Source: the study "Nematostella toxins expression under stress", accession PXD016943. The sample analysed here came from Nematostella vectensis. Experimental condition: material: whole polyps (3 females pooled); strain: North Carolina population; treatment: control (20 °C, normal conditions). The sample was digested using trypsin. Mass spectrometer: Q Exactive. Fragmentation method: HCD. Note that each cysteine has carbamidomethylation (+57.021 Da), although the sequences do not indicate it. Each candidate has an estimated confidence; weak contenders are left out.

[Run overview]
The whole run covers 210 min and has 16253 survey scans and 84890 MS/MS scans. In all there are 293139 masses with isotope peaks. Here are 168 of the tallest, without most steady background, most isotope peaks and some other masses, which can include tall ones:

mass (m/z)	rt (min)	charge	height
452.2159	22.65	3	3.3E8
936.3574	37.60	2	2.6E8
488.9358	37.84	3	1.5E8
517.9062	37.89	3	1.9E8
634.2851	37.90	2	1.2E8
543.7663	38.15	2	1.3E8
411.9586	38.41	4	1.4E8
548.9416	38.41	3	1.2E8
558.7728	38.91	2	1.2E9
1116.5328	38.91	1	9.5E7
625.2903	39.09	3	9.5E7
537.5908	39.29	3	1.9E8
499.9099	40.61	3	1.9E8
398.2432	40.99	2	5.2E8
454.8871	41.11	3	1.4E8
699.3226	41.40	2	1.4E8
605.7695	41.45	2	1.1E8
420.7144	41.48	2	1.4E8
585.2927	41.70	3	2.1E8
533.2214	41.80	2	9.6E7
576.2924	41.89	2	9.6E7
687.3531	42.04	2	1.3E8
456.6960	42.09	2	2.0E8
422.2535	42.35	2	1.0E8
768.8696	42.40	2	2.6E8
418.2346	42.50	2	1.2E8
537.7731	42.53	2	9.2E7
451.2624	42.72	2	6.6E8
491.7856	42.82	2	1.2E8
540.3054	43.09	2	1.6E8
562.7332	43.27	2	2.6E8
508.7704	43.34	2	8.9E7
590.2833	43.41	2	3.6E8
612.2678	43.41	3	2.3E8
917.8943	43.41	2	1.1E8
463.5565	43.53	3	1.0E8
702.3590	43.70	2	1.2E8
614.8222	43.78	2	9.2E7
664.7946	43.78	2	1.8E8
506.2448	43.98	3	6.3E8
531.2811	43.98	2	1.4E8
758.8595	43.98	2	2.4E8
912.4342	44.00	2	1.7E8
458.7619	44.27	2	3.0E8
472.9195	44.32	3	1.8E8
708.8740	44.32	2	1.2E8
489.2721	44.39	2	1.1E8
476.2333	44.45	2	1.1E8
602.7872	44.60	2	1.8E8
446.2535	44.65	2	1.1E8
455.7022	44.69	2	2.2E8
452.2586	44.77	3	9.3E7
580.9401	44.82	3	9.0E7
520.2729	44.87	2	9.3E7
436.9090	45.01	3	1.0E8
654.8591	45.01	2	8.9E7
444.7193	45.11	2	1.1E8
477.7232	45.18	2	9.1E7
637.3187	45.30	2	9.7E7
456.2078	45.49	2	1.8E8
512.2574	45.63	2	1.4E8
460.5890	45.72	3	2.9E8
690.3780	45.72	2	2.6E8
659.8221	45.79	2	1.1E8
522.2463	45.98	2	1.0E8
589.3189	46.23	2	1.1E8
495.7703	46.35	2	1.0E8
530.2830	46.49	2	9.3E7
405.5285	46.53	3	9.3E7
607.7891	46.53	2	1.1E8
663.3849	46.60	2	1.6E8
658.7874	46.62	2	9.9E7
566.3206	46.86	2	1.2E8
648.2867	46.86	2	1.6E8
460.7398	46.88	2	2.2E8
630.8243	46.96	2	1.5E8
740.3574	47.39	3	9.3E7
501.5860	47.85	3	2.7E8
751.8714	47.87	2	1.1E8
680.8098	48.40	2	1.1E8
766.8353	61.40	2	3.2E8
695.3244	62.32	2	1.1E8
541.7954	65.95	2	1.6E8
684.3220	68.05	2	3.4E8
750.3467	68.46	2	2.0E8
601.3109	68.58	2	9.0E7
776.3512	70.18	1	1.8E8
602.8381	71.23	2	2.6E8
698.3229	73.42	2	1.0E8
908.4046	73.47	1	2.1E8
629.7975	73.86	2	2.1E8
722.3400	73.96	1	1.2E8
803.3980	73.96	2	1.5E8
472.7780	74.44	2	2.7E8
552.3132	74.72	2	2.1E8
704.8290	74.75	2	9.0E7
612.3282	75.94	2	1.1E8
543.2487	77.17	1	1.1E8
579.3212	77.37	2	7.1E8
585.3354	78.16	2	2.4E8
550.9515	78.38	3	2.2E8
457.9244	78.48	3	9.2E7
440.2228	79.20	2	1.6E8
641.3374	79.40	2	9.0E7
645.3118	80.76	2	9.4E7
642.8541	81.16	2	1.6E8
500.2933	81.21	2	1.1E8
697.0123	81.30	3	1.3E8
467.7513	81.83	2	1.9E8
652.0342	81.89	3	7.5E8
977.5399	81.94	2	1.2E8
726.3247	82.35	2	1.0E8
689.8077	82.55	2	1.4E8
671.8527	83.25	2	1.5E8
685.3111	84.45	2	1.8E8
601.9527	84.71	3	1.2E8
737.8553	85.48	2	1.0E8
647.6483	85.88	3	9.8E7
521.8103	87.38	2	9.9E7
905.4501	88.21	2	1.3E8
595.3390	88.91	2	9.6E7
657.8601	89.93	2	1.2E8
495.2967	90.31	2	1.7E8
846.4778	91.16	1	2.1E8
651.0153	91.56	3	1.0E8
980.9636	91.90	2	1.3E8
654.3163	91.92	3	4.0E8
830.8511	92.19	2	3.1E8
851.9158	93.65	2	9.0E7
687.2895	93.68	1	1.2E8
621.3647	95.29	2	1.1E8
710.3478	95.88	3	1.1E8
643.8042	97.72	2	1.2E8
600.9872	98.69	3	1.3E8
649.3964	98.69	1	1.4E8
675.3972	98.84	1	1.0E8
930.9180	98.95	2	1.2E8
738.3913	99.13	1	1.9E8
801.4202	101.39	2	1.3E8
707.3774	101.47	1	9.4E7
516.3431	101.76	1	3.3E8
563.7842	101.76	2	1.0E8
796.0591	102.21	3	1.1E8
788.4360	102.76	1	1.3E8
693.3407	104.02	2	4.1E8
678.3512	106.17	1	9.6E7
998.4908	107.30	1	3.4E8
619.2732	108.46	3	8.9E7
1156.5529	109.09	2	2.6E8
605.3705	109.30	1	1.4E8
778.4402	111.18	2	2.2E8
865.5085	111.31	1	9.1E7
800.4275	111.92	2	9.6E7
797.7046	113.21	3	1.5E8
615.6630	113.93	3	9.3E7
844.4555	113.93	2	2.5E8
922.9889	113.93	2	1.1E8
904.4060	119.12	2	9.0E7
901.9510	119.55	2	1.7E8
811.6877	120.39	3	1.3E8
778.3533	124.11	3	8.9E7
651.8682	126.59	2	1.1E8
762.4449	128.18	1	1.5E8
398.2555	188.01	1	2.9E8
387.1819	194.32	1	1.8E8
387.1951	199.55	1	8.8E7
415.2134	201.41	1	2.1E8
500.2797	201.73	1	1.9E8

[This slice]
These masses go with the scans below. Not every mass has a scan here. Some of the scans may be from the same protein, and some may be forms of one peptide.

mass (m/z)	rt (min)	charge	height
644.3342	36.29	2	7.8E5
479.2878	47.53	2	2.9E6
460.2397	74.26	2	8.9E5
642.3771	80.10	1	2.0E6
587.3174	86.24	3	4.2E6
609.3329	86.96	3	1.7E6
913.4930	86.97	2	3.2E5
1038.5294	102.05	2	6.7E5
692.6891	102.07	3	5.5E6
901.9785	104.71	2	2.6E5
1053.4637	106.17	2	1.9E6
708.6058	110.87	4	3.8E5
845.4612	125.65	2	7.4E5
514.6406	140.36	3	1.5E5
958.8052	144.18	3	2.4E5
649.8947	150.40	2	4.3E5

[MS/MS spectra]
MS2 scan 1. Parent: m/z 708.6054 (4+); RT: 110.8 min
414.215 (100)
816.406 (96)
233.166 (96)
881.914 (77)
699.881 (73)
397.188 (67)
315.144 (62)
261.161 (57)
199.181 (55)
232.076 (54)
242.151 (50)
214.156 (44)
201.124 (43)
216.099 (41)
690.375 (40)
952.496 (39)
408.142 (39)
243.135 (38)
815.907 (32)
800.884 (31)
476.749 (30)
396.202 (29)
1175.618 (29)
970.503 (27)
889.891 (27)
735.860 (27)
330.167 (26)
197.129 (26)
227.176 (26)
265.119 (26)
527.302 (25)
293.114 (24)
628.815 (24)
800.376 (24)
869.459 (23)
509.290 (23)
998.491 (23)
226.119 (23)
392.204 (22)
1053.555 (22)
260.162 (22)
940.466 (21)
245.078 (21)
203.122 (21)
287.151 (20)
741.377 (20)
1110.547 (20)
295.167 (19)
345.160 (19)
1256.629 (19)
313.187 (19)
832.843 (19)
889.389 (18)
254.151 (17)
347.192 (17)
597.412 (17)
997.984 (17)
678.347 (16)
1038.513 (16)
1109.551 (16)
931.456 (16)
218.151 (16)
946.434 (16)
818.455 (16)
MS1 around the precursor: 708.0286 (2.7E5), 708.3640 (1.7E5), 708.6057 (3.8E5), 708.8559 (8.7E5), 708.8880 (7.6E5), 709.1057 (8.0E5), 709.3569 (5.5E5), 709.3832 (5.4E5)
Match: LLFHETQTVYEDVFADKTFEEAAK (90%)
Source protein: Glutathione transferase (NEMVEDRAFT_v1g188039, A7SC12)
Annotation:
m/z 218.15: y2+
m/z 1038.51: y9+
m/z 1109.55: y10+
m/z 1256.63: y11+
m/z 628.82: y11++
m/z 678.35: y12++
m/z 735.86: y13++
m/z 800.38: y14++
m/z 881.91: y15++
m/z 931.46: y16++
m/z 227.18: b2+
m/z 869.46: b7+
m/z 970.50: b8+
m/z 201.12: y2-NH3+
m/z 952.50: b8-H2O+
m/z 476.75: b8-H2O++
m/z 199.18: a2+
m/z 408.14: int YED
m/z 800.88: y14++ isotope
m/z 1110.55: y10+ isotope

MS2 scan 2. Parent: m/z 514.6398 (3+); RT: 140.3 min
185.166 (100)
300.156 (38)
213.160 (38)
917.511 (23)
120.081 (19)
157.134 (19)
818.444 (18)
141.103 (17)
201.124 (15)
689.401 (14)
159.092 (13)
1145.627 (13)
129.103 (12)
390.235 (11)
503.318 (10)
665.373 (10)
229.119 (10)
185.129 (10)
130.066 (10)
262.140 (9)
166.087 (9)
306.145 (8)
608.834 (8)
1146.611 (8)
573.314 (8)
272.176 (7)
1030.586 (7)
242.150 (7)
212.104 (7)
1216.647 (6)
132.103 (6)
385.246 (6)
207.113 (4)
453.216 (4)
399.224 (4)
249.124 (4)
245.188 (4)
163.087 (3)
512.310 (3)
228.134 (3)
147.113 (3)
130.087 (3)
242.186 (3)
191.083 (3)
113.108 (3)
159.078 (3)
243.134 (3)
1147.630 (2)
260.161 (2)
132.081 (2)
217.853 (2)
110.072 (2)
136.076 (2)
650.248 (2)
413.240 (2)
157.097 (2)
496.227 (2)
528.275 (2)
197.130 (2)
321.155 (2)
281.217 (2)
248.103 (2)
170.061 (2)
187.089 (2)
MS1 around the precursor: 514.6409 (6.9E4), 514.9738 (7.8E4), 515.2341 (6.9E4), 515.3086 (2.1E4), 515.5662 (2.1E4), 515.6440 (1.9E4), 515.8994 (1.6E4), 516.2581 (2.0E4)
Match: LVLADIVEWLKDK (99%)
Source protein: 6-phosphofructo-2-kinase domain-containing protein (NEMVEDRAFT_v1g234745, A7S156)
Annotation:
m/z 147.11: y1+
m/z 262.14: y2+
m/z 390.24: y3+
m/z 503.32: y4+
m/z 689.40: y5+
m/z 818.44: y6+
m/z 917.51: y7+
m/z 1030.59: y8+
m/z 1145.63: y9+
m/z 573.31: y9++
m/z 1216.65: y10+
m/z 608.83: y10++
m/z 665.37: y11++
m/z 213.16: b2+
m/z 512.31: b5+
m/z 129.10: y1-H2O+
m/z 130.09: y1-NH3+
m/z 185.17: a2+
m/z 157.13: int LA-CO
m/z 185.13: int LA
m/z 201.12: int DI-CO
m/z 229.12: int DI
m/z 242.19: int LK
m/z 300.16: int LAD
m/z 399.22: int VLAD
m/z 413.24: int LADI
m/z 159.09: imm. W

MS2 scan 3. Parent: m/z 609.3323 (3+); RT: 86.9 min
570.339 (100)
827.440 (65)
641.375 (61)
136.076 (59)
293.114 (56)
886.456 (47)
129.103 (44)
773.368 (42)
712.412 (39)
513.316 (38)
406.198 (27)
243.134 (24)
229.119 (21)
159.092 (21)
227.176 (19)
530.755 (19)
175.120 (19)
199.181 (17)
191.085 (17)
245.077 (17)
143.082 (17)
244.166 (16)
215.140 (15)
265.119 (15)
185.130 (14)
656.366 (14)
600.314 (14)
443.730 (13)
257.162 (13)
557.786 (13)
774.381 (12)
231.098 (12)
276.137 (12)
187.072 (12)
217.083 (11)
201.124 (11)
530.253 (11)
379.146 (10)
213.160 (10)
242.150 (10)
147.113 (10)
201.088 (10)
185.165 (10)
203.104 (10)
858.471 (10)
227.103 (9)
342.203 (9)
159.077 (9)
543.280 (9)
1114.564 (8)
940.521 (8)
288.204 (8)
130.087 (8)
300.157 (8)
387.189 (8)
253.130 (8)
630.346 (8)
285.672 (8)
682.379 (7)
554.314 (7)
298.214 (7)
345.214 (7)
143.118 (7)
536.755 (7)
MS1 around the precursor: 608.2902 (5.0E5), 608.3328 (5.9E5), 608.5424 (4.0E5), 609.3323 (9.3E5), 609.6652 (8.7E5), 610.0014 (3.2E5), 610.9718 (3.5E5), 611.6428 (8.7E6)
Match: TEKVDAELLDAAGPQLR (99%)
Source protein: Glyoxylate reductase/hydroxypyruvate reductase (NEMVEDRAFT_v1g159915, A7RL06)
Annotation:
m/z 175.12: y1+
m/z 288.20: y2+
m/z 513.32: y4+
m/z 257.16: y4++
m/z 570.34: y5+
m/z 285.67: y5++
m/z 641.38: y6+
m/z 712.41: y7+
m/z 827.44: y8+
m/z 940.52: y9+
m/z 231.10: b2+
m/z 773.37: b7+
m/z 387.19: b7++
m/z 886.46: b8+
m/z 443.73: b8++
m/z 1114.56: b10+
m/z 557.79: b10++
m/z 203.10: a2+
m/z 143.08: int AA
m/z 159.08: int DA-CO
m/z 187.07: int DA
m/z 199.18: int LL-CO
m/z 201.09: int AE
m/z 201.12: int LD-CO
m/z 215.14: int EL-CO
m/z 227.18: int LL
m/z 229.12: int LD
m/z 242.15: int QL
m/z 243.13: int EL
m/z 300.16: int LDA
m/z 342.20: int LLD

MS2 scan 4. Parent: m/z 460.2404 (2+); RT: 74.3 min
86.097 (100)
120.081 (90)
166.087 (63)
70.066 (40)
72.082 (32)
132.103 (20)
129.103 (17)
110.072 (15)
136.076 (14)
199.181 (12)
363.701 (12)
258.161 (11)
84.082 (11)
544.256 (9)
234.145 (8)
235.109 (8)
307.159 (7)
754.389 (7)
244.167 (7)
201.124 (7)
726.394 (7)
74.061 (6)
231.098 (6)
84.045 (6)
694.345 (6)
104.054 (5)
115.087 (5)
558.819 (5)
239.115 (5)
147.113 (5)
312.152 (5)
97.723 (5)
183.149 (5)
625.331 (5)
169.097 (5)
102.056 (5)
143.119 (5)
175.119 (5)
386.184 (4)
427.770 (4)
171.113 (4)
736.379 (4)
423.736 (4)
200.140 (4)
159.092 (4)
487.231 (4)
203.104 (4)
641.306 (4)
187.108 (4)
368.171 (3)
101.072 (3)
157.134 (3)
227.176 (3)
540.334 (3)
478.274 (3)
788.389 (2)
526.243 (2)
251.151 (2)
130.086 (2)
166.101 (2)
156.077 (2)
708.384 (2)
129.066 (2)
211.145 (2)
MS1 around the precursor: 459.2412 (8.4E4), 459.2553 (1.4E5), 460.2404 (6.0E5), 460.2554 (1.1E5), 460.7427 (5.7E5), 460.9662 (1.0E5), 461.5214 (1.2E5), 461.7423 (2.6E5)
Match: FTHTGPIF (95%)
Source protein: Glutathione transferase (NEMVEDRAFT_v1g188039, A7SC12)
Annotation:
m/z 166.09: y1+
m/z 386.18: b3+
m/z 487.23: b4+
m/z 544.26: b5+
m/z 641.31: b6+
m/z 754.39: b7+
m/z 368.17: b3-H2O+
m/z 526.24: b5-H2O+
m/z 312.15: b6-H2O++
m/z 736.38: b7-H2O+
m/z 726.39: a7+
m/z 183.15: int PI-CO
m/z 211.15: int PI
m/z 239.12: int TH
m/z 70.07: imm. P
m/z 74.06: imm. T
m/z 86.10: imm. L/I
m/z 110.07: imm. H
m/z 120.08: imm. F

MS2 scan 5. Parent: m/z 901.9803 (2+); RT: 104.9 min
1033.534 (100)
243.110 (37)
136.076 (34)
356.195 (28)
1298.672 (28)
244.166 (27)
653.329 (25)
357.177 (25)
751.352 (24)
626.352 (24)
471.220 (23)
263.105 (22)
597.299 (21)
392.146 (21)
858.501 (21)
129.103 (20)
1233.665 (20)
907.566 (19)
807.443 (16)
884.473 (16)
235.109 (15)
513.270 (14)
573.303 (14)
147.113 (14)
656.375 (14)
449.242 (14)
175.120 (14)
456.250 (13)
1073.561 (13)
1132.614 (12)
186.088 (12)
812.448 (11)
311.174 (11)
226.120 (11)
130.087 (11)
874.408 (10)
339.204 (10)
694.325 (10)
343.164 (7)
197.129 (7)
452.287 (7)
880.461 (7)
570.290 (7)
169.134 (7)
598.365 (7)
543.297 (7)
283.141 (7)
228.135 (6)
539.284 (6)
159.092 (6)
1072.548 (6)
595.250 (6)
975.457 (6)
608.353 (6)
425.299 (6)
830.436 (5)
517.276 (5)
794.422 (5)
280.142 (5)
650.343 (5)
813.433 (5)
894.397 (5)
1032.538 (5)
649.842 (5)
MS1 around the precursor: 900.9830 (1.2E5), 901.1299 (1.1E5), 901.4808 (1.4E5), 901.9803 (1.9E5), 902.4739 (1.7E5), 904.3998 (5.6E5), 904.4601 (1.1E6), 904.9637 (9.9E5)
Match: [Carbamyl]-AAGLDVTVPEPLPTDHK (90%)
Source protein: Glyoxylate reductase/hydroxypyruvate reductase (NEMVEDRAFT_v1g159915, A7RL06)
Annotation:
m/z 147.11: y1+
m/z 597.30: y5+
m/z 807.44: y7+
m/z 1033.53: y9+
m/z 517.28: y9++
m/z 1132.61: y10+
m/z 1233.67: y11+
m/z 186.09: b2+
m/z 243.11: b3+
m/z 356.20: b4+
m/z 471.22: b5+
m/z 570.29: b6+
m/z 129.10: y1-H2O+
m/z 130.09: y1-NH3+
m/z 653.33: b7-H2O+
m/z 357.18: int AGLD

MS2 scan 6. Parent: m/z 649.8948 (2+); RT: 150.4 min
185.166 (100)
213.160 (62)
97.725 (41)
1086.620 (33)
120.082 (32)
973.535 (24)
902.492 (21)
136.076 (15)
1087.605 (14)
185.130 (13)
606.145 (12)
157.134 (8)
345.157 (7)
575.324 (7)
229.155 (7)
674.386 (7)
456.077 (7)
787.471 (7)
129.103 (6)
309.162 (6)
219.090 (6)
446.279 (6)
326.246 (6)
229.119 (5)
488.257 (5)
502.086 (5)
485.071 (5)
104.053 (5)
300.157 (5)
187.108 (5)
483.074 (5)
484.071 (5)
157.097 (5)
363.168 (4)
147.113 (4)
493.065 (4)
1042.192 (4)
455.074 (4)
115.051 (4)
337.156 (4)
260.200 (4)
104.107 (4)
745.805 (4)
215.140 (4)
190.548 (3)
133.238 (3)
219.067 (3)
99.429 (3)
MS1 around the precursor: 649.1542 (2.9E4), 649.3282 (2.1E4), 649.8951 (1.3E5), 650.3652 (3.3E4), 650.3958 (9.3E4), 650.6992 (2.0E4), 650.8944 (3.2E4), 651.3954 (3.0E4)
Relative to scan 2, this peptide measures about 243.12 Da lighter. The peaks in common include scan 2's b2+ and y1+. Shifted by that mass: that scan's y4+ to 260.20 (y2+ here), y5+ to 446.28 (y3+ here), y6+ to 575.32 (y4+ here), y7+ to 674.39 (y5+ here), y8+ to 787.47 (y6+ here).
Match: LVLADIVEWLK (99%)
Source protein: 6-phosphofructo-2-kinase domain-containing protein (NEMVEDRAFT_v1g234745, A7S156)
Annotation:
m/z 147.11: y1+
m/z 260.20: y2+
m/z 446.28: y3+
m/z 575.32: y4+
m/z 674.39: y5+
m/z 787.47: y6+
m/z 902.49: y7+
m/z 973.54: y8+
m/z 1086.62: y9+
m/z 213.16: b2+
m/z 326.25: b3+
m/z 129.10: y1-H2O+
m/z 185.17: a2+
m/z 157.13: int LA-CO
m/z 185.13: int LA
m/z 229.12: int DI
m/z 300.16: int LAD

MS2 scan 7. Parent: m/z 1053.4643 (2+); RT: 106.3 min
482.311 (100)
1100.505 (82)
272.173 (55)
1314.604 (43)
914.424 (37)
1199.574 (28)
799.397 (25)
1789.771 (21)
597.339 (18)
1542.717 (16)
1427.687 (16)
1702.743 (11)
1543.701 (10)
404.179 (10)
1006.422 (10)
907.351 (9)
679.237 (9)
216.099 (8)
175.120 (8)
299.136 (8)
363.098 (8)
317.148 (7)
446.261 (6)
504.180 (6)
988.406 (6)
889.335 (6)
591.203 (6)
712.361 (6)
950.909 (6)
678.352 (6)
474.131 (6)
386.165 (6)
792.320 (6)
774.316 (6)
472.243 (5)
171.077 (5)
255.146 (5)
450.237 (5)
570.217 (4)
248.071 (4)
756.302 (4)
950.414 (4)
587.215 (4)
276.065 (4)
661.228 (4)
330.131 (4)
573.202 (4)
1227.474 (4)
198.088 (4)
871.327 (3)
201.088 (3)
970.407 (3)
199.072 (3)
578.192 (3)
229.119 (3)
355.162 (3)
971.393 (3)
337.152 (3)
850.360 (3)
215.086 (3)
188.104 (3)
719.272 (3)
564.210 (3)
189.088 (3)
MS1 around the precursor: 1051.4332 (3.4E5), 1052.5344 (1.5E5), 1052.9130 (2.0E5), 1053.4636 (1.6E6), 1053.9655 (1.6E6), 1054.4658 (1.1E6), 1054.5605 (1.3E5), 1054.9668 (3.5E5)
Match: TSQSCDLDVWDSDDPIPR (99%)
Source protein: Glyoxylate reductase/hydroxypyruvate reductase (NEMVEDRAFT_v1g159915, A7RL06)
Annotation:
m/z 175.12: y1+
m/z 272.17: y2+
m/z 482.31: y4+
m/z 597.34: y5+
m/z 712.36: y6+
m/z 799.40: y7+
m/z 914.42: y8+
m/z 1100.51: y9+
m/z 1199.57: y10+
m/z 1314.60: y11+
m/z 1427.69: y12+
m/z 1542.72: y13+
m/z 1702.74: y14+
m/z 1789.77: y15+
m/z 189.09: b2+
m/z 317.15: b3+
m/z 404.18: b4+
m/z 564.21: b5+
m/z 679.24: b6+
m/z 792.32: b7+
m/z 907.35: b8+
m/z 1006.42: b9+
m/z 255.15: y2-NH3+
m/z 950.41: y16-H2O++
m/z 950.91: y16-NH3++
m/z 171.08: b2-H2O+
m/z 299.14: b3-H2O+
m/z 386.17: b4-H2O+
m/z 661.23: b6-H2O+
m/z 774.32: b7-H2O+
m/z 889.34: b8-H2O+
m/z 988.41: b9-H2O+
m/z 188.10: int SQ-CO
m/z 198.09: int SQ-H2O
m/z 216.10: int SQ
m/z 229.12: int DL
m/z 248.07: int SC
m/z 276.07: int CD
m/z 363.10: int SCD
m/z 504.18: int CDLD

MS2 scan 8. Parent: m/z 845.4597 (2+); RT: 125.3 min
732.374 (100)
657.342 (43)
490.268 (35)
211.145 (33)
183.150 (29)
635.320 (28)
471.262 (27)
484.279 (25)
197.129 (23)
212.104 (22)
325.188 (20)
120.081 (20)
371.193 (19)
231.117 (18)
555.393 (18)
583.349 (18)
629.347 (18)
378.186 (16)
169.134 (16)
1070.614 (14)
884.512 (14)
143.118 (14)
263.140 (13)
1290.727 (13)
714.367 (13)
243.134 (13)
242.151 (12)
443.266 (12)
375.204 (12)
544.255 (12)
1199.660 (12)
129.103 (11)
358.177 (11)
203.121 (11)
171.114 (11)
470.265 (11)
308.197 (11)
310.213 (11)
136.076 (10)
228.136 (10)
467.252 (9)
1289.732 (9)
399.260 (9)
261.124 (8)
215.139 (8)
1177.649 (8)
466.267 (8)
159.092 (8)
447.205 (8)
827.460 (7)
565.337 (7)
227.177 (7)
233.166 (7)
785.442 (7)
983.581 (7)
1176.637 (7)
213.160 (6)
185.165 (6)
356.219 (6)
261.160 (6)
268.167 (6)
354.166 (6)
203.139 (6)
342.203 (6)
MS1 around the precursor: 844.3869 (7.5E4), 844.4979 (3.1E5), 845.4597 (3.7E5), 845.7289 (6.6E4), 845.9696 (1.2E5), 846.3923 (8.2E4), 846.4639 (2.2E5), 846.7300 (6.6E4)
Match: VMFLESVVDDPVIVK (90%)
Source protein: 6-phosphofructo-2-kinase domain-containing protein (NEMVEDRAFT_v1g234745, A7S156)
Annotation:
m/z 555.39: y5+
m/z 785.44: y7+
m/z 884.51: y8+
m/z 983.58: y9+
m/z 1070.61: y10+
m/z 1199.66: y11+
m/z 231.12: b2+
m/z 378.19: b3+
m/z 129.10: y1-H2O+
m/z 203.12: a2+
m/z 120.08: imm. F

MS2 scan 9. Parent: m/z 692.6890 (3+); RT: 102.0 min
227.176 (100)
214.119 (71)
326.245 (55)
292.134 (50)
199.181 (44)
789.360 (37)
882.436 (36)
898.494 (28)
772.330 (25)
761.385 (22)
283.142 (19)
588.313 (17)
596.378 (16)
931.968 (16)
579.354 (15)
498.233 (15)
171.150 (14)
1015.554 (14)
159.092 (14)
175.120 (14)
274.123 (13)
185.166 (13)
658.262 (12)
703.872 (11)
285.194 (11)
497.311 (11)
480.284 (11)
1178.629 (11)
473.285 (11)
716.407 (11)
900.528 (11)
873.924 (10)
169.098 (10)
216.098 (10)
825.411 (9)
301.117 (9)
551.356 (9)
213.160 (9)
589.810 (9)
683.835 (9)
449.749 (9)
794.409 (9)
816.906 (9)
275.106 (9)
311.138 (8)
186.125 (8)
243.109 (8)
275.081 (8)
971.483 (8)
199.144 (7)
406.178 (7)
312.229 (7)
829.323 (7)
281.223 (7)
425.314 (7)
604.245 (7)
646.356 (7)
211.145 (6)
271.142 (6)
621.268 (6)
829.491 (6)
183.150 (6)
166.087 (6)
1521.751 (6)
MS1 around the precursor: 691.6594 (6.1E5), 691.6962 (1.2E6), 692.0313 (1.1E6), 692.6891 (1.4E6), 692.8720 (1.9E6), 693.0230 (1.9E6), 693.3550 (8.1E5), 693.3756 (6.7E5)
Match: GGVVNQDDLYDALKDNAIR (99%)
Source protein: Glyoxylate reductase/hydroxypyruvate reductase (NEMVEDRAFT_v1g159915, A7RL06)
Annotation:
m/z 175.12: y1+
m/z 473.29: y4+
m/z 588.31: y5+
m/z 716.41: y6+
m/z 829.49: y7+
m/z 900.53: y8+
m/z 1015.55: y9+
m/z 1178.63: y10+
m/z 589.81: y10++
m/z 646.36: y11++
m/z 703.87: y12++
m/z 1521.75: y13+
m/z 761.39: y13++
m/z 825.41: y14++
m/z 882.44: y15++
m/z 931.97: y16++
m/z 214.12: b3+
m/z 816.91: y14-NH3++
m/z 873.92: y15-NH3++
m/z 186.13: a3+
m/z 301.12: int DNA

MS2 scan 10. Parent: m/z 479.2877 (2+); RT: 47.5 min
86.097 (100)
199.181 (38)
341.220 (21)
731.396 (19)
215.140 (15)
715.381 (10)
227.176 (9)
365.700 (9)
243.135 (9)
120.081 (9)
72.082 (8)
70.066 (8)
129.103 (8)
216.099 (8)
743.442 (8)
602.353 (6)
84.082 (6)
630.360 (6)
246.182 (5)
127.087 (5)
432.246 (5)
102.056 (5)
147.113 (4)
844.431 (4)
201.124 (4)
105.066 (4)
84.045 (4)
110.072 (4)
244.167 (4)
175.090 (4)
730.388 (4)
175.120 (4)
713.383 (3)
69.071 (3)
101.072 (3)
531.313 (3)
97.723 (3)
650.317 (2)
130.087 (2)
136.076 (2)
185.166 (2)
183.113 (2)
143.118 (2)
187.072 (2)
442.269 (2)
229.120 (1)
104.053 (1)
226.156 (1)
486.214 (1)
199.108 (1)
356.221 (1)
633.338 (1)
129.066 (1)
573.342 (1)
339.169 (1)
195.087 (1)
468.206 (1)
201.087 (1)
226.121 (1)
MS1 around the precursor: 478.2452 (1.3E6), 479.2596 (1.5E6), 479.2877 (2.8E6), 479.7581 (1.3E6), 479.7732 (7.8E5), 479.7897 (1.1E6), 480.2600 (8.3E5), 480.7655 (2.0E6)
Match: LIEAVGEVK (99%)
Source protein: Glyoxylate reductase/hydroxypyruvate reductase (NEMVEDRAFT_v1g159915, A7RL06)
Annotation:
m/z 147.11: y1+
m/z 246.18: y2+
m/z 432.25: y4+
m/z 531.31: y5+
m/z 602.35: y6+
m/z 731.40: y7+
m/z 227.18: b2+
m/z 356.22: b3+
m/z 129.10: y1-H2O+
m/z 130.09: y1-NH3+
m/z 713.38: y7-H2O+
m/z 199.18: a2+
m/z 187.07: int GE
m/z 201.09: int EA
m/z 201.12: int EV-CO
m/z 215.14: int IE-CO
m/z 229.12: int EV
m/z 243.14: int IE
m/z 72.08: imm. V
m/z 84.05: imm. E-H2O
m/z 84.08: imm. K-NH3
m/z 86.10: imm. L/I
m/z 102.06: imm. E

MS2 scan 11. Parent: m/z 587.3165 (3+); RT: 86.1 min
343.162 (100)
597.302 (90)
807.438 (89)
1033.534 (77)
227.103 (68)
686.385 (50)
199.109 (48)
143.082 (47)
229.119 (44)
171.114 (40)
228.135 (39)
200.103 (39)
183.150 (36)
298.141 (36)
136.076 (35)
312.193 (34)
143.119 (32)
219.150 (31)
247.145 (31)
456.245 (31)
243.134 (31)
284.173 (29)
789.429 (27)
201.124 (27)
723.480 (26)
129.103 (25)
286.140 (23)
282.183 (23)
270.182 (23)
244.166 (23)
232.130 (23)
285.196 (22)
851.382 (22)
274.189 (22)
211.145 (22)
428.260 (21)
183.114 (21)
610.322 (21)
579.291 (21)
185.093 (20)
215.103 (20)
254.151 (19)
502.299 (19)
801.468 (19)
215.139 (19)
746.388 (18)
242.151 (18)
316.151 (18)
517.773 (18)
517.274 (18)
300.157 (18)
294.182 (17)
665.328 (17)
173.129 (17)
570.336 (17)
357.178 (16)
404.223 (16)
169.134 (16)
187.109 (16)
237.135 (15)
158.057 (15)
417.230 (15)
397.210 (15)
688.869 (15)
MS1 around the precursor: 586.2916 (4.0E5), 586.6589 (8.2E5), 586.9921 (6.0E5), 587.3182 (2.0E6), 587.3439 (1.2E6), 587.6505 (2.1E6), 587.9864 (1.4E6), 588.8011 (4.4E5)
Against scan 5, this peptide measures about 43.02 Da lighter. Recurring here: that scan's y5+, y7+, y9+ and y9++.
Match: AAGLDVTVPEPLPTDHK (90%)
Source protein: Glyoxylate reductase/hydroxypyruvate reductase (NEMVEDRAFT_v1g159915, A7RL06)
Annotation:
m/z 284.17: y2+
m/z 597.30: y5+
m/z 807.44: y7+
m/z 404.22: y7++
m/z 1033.53: y9+
m/z 517.27: y9++
m/z 143.08: b2+
m/z 200.10: b3+
m/z 129.10: y1-H2O+
m/z 579.29: y5-H2O+
m/z 789.43: y7-H2O+
m/z 610.32: b7-H2O+
m/z 242.15: int AGL
m/z 286.14: int GLD
m/z 294.18: int LPT-H2O
m/z 298.14: int DVT-H2O
m/z 312.19: int LPT
m/z 316.15: int DVT
m/z 357.18: int AGLD
m/z 517.77: y9++ isotope

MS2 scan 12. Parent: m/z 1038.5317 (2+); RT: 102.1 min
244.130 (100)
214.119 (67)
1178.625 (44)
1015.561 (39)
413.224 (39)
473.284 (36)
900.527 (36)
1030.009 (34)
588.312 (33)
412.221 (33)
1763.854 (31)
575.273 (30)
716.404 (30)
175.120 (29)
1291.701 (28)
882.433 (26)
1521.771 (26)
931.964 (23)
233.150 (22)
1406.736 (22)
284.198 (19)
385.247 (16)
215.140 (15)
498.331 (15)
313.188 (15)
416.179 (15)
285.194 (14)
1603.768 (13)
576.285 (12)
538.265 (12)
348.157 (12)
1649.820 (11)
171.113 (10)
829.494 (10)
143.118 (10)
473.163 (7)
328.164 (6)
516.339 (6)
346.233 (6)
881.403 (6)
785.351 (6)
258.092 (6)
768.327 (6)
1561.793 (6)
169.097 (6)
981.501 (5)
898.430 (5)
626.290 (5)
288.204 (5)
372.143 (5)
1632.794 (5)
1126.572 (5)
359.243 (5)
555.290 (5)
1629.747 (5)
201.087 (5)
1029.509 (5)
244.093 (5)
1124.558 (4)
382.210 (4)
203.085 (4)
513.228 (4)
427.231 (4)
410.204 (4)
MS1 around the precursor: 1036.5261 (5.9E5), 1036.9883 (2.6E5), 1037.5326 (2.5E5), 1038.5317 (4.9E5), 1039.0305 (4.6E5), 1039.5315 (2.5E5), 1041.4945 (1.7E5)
Same neutral mass as scan 9, in a different charge state and at about the same time. The peaks in common include that scan's y6+, y7+, y8+, y9+, y10+, y13+, y15++ and y16++.
Match: GGVVNQDDLYDALKDNAIR (99%)
Source protein: Glyoxylate reductase/hydroxypyruvate reductase (NEMVEDRAFT_v1g159915, A7RL06)
Annotation:
m/z 175.12: y1+
m/z 288.20: y2+
m/z 359.24: y3+
m/z 473.28: y4+
m/z 588.31: y5+
m/z 716.40: y6+
m/z 829.49: y7+
m/z 900.53: y8+
m/z 1015.56: y9+
m/z 1178.63: y10+
m/z 1291.70: y11+
m/z 1406.74: y12+
m/z 1521.77: y13+
m/z 1649.82: y14+
m/z 1763.85: y15+
m/z 882.43: y15++
m/z 931.96: y16++
m/z 981.50: y17++
m/z 214.12: b3+
m/z 313.19: b4+
m/z 427.23: b5+
m/z 555.29: b6+
m/z 785.35: b8+
m/z 898.43: b9+
m/z 1603.77: b15+
m/z 1632.79: y14-NH3+
m/z 410.20: b5-NH3+
m/z 538.27: b6-NH3+
m/z 768.33: b8-NH3+
m/z 881.40: b9-NH3+
m/z 285.19: a4+
m/z 1029.51: prec-H2O++
m/z 1030.01: prec-NH3++
m/z 244.09: int QD
m/z 244.13: int KD
m/z 473.16: int NQDD

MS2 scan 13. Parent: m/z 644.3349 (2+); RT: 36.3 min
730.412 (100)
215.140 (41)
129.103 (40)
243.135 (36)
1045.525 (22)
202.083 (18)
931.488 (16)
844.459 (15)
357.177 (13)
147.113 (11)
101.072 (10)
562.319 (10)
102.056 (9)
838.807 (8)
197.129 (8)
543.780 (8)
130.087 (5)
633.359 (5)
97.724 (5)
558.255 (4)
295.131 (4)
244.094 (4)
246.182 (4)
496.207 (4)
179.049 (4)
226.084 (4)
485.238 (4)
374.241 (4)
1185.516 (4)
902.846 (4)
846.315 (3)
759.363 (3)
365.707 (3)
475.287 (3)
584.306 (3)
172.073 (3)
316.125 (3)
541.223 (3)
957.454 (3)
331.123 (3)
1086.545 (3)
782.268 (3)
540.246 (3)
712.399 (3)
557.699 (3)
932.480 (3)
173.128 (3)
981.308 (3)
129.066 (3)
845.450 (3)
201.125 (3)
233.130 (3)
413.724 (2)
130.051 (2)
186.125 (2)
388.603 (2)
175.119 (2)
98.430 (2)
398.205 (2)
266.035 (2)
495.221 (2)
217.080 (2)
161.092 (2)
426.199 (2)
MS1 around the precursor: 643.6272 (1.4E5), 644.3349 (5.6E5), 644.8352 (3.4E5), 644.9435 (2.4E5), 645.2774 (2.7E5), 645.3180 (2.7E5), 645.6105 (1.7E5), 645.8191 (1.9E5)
Match: LENSNPASTGAVK (99%)
Source protein: Ras-related protein Rab-8A (NEMVEDRAFT_v1g166681, A7S5I6)
Annotation:
m/z 147.11: y1+
m/z 246.18: y2+
m/z 374.24: y4+
m/z 475.29: y5+
m/z 562.32: y6+
m/z 633.36: y7+
m/z 730.41: y8+
m/z 365.71: y8++
m/z 844.46: y9+
m/z 931.49: y10+
m/z 1045.53: y11+
m/z 243.14: b2+
m/z 357.18: b3+
m/z 558.26: b5+
m/z 129.10: y1-H2O+
m/z 130.09: y1-NH3+
m/z 712.40: y8-H2O+
m/z 413.72: y9-H2O++
m/z 426.20: b4-H2O+
m/z 540.25: b5-H2O+
m/z 541.22: b5-NH3+
m/z 215.14: a2+
m/z 101.07: int GA-CO
m/z 129.07: int GA
m/z 202.08: int NS
m/z 226.08: int EN-H2O
m/z 244.09: int EN
m/z 316.13: int NSN
m/z 331.12: int ENS
m/z 485.24: int PASTGA
m/z 102.06: imm. E

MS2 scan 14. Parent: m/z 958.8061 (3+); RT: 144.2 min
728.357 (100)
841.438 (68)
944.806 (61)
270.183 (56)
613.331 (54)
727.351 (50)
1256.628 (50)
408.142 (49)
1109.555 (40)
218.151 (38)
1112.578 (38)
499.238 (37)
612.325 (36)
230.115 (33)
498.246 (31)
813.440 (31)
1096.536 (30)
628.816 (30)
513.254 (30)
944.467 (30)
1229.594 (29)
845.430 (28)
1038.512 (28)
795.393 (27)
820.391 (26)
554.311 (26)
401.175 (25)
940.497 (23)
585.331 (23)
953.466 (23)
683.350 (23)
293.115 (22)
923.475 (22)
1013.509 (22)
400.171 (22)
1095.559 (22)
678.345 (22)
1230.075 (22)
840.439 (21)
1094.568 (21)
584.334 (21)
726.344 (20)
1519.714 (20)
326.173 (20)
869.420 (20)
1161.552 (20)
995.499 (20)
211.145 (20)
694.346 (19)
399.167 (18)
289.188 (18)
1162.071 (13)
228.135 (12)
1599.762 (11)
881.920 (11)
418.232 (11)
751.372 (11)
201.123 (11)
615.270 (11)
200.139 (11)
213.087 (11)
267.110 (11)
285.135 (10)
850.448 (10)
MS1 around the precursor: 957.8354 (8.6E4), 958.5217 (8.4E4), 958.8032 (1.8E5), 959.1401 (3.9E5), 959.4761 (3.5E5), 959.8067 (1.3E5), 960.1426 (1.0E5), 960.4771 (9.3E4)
Compared with scan 1, the neutral mass is about 43.00 Da heavier. The peaks in common include scan 1's y2+, y9+, y10+, y11+, y11++, y12++ and y15++. Shifted by that mass: that scan's b2+ to 270.18, b8+ to 1013.51.
Match: [Carbamyl]-LLFHETQTVYEDVFADKTFEEAAK (70%)
Source protein: Glutathione transferase (NEMVEDRAFT_v1g188039, A7SC12), if the peptide is right
Annotation:
m/z 218.15: y2+
m/z 289.19: y3+
m/z 418.23: y4+
m/z 694.35: y6+
m/z 795.39: y7+
m/z 1038.51: y9+
m/z 1109.56: y10+
m/z 1256.63: y11+
m/z 628.82: y11++
m/z 678.35: y12++
m/z 1599.76: y14+
m/z 881.92: y15++
m/z 1096.54: y19++
m/z 1229.59: y21++
m/z 270.18: b2+
m/z 554.31: b4+
m/z 683.35: b5+
m/z 1013.51: b8+
m/z 1112.58: b9+
m/z 1519.71: b12+
m/z 200.14: y2-H2O+
m/z 201.12: y2-NH3+
m/z 727.35: y13-NH3++
m/z 995.50: b8-H2O+
m/z 1094.57: b9-H2O+
m/z 1095.56: b9-NH3+
m/z 230.12: int TQ
m/z 267.11: int HE
m/z 285.14: int FH
m/z 293.12: int YE
m/z 408.14: int YED

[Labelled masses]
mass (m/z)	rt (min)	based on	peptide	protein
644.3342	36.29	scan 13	LENSNPASTGAVK	Ras-related protein Rab-8A (A7S5I6)
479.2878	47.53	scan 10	LIEAVGEVK	Glyoxylate reductase/hydroxypyruvate reductase (A7RL06)
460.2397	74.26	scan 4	FTHTGPIF	Glutathione transferase (A7SC12)
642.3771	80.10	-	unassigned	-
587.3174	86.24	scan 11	AAGLDVTVPEPLPTDHK	Glyoxylate reductase/hydroxypyruvate reductase (A7RL06)
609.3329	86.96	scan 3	TEKVDAELLDAAGPQLR	Glyoxylate reductase/hydroxypyruvate reductase (A7RL06)
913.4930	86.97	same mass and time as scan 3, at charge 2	TEKVDAELLDAAGPQLR	Glyoxylate reductase/hydroxypyruvate reductase (A7RL06)
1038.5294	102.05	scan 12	GGVVNQDDLYDALKDNAIR	Glyoxylate reductase/hydroxypyruvate reductase (A7RL06)
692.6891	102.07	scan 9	GGVVNQDDLYDALKDNAIR	Glyoxylate reductase/hydroxypyruvate reductase (A7RL06)
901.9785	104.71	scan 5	[Carbamyl]-AAGLDVTVPEPLPTDHK	Glyoxylate reductase/hydroxypyruvate reductase (A7RL06)
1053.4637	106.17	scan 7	TSQSCDLDVWDSDDPIPR	Glyoxylate reductase/hydroxypyruvate reductase (A7RL06)
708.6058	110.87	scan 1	LLFHETQTVYEDVFADKTFEEAAK	Glutathione transferase (A7SC12)
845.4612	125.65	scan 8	VMFLESVVDDPVIVK	6-phosphofructo-2-kinase domain-containing protein (A7S156)
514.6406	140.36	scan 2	LVLADIVEWLKDK	6-phosphofructo-2-kinase domain-containing protein (A7S156)
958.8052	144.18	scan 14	[Carbamyl]-LLFHETQTVYEDVFADKTFEEAAK (uncertain)	Glutathione transferase (A7SC12), if the peptide is right
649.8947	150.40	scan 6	LVLADIVEWLK	6-phosphofructo-2-kinase domain-containing protein (A7S156)

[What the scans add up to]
- Scans 1 and 4: 2 peptides of Glutathione transferase (NEMVEDRAFT_v1g188039, A7SC12). These scans cover residues 24-47 and 228-235 of its 235 residues. Scan 14 may belong here too.
- Scans 2, 6 and 8: 3 peptides of 6-phosphofructo-2-kinase domain-containing protein (NEMVEDRAFT_v1g234745, A7S156). These scans cover residues 88-100 and 130-144 of its 448 residues.
- Scans 3, 5, 7, 9, 10, 11 and 12: 5 peptides of Glyoxylate reductase/hydroxypyruvate reductase (NEMVEDRAFT_v1g159915, A7RL06). These scans cover residues 41-58, 76-92, 142-150 and 262-297 of its 344 residues.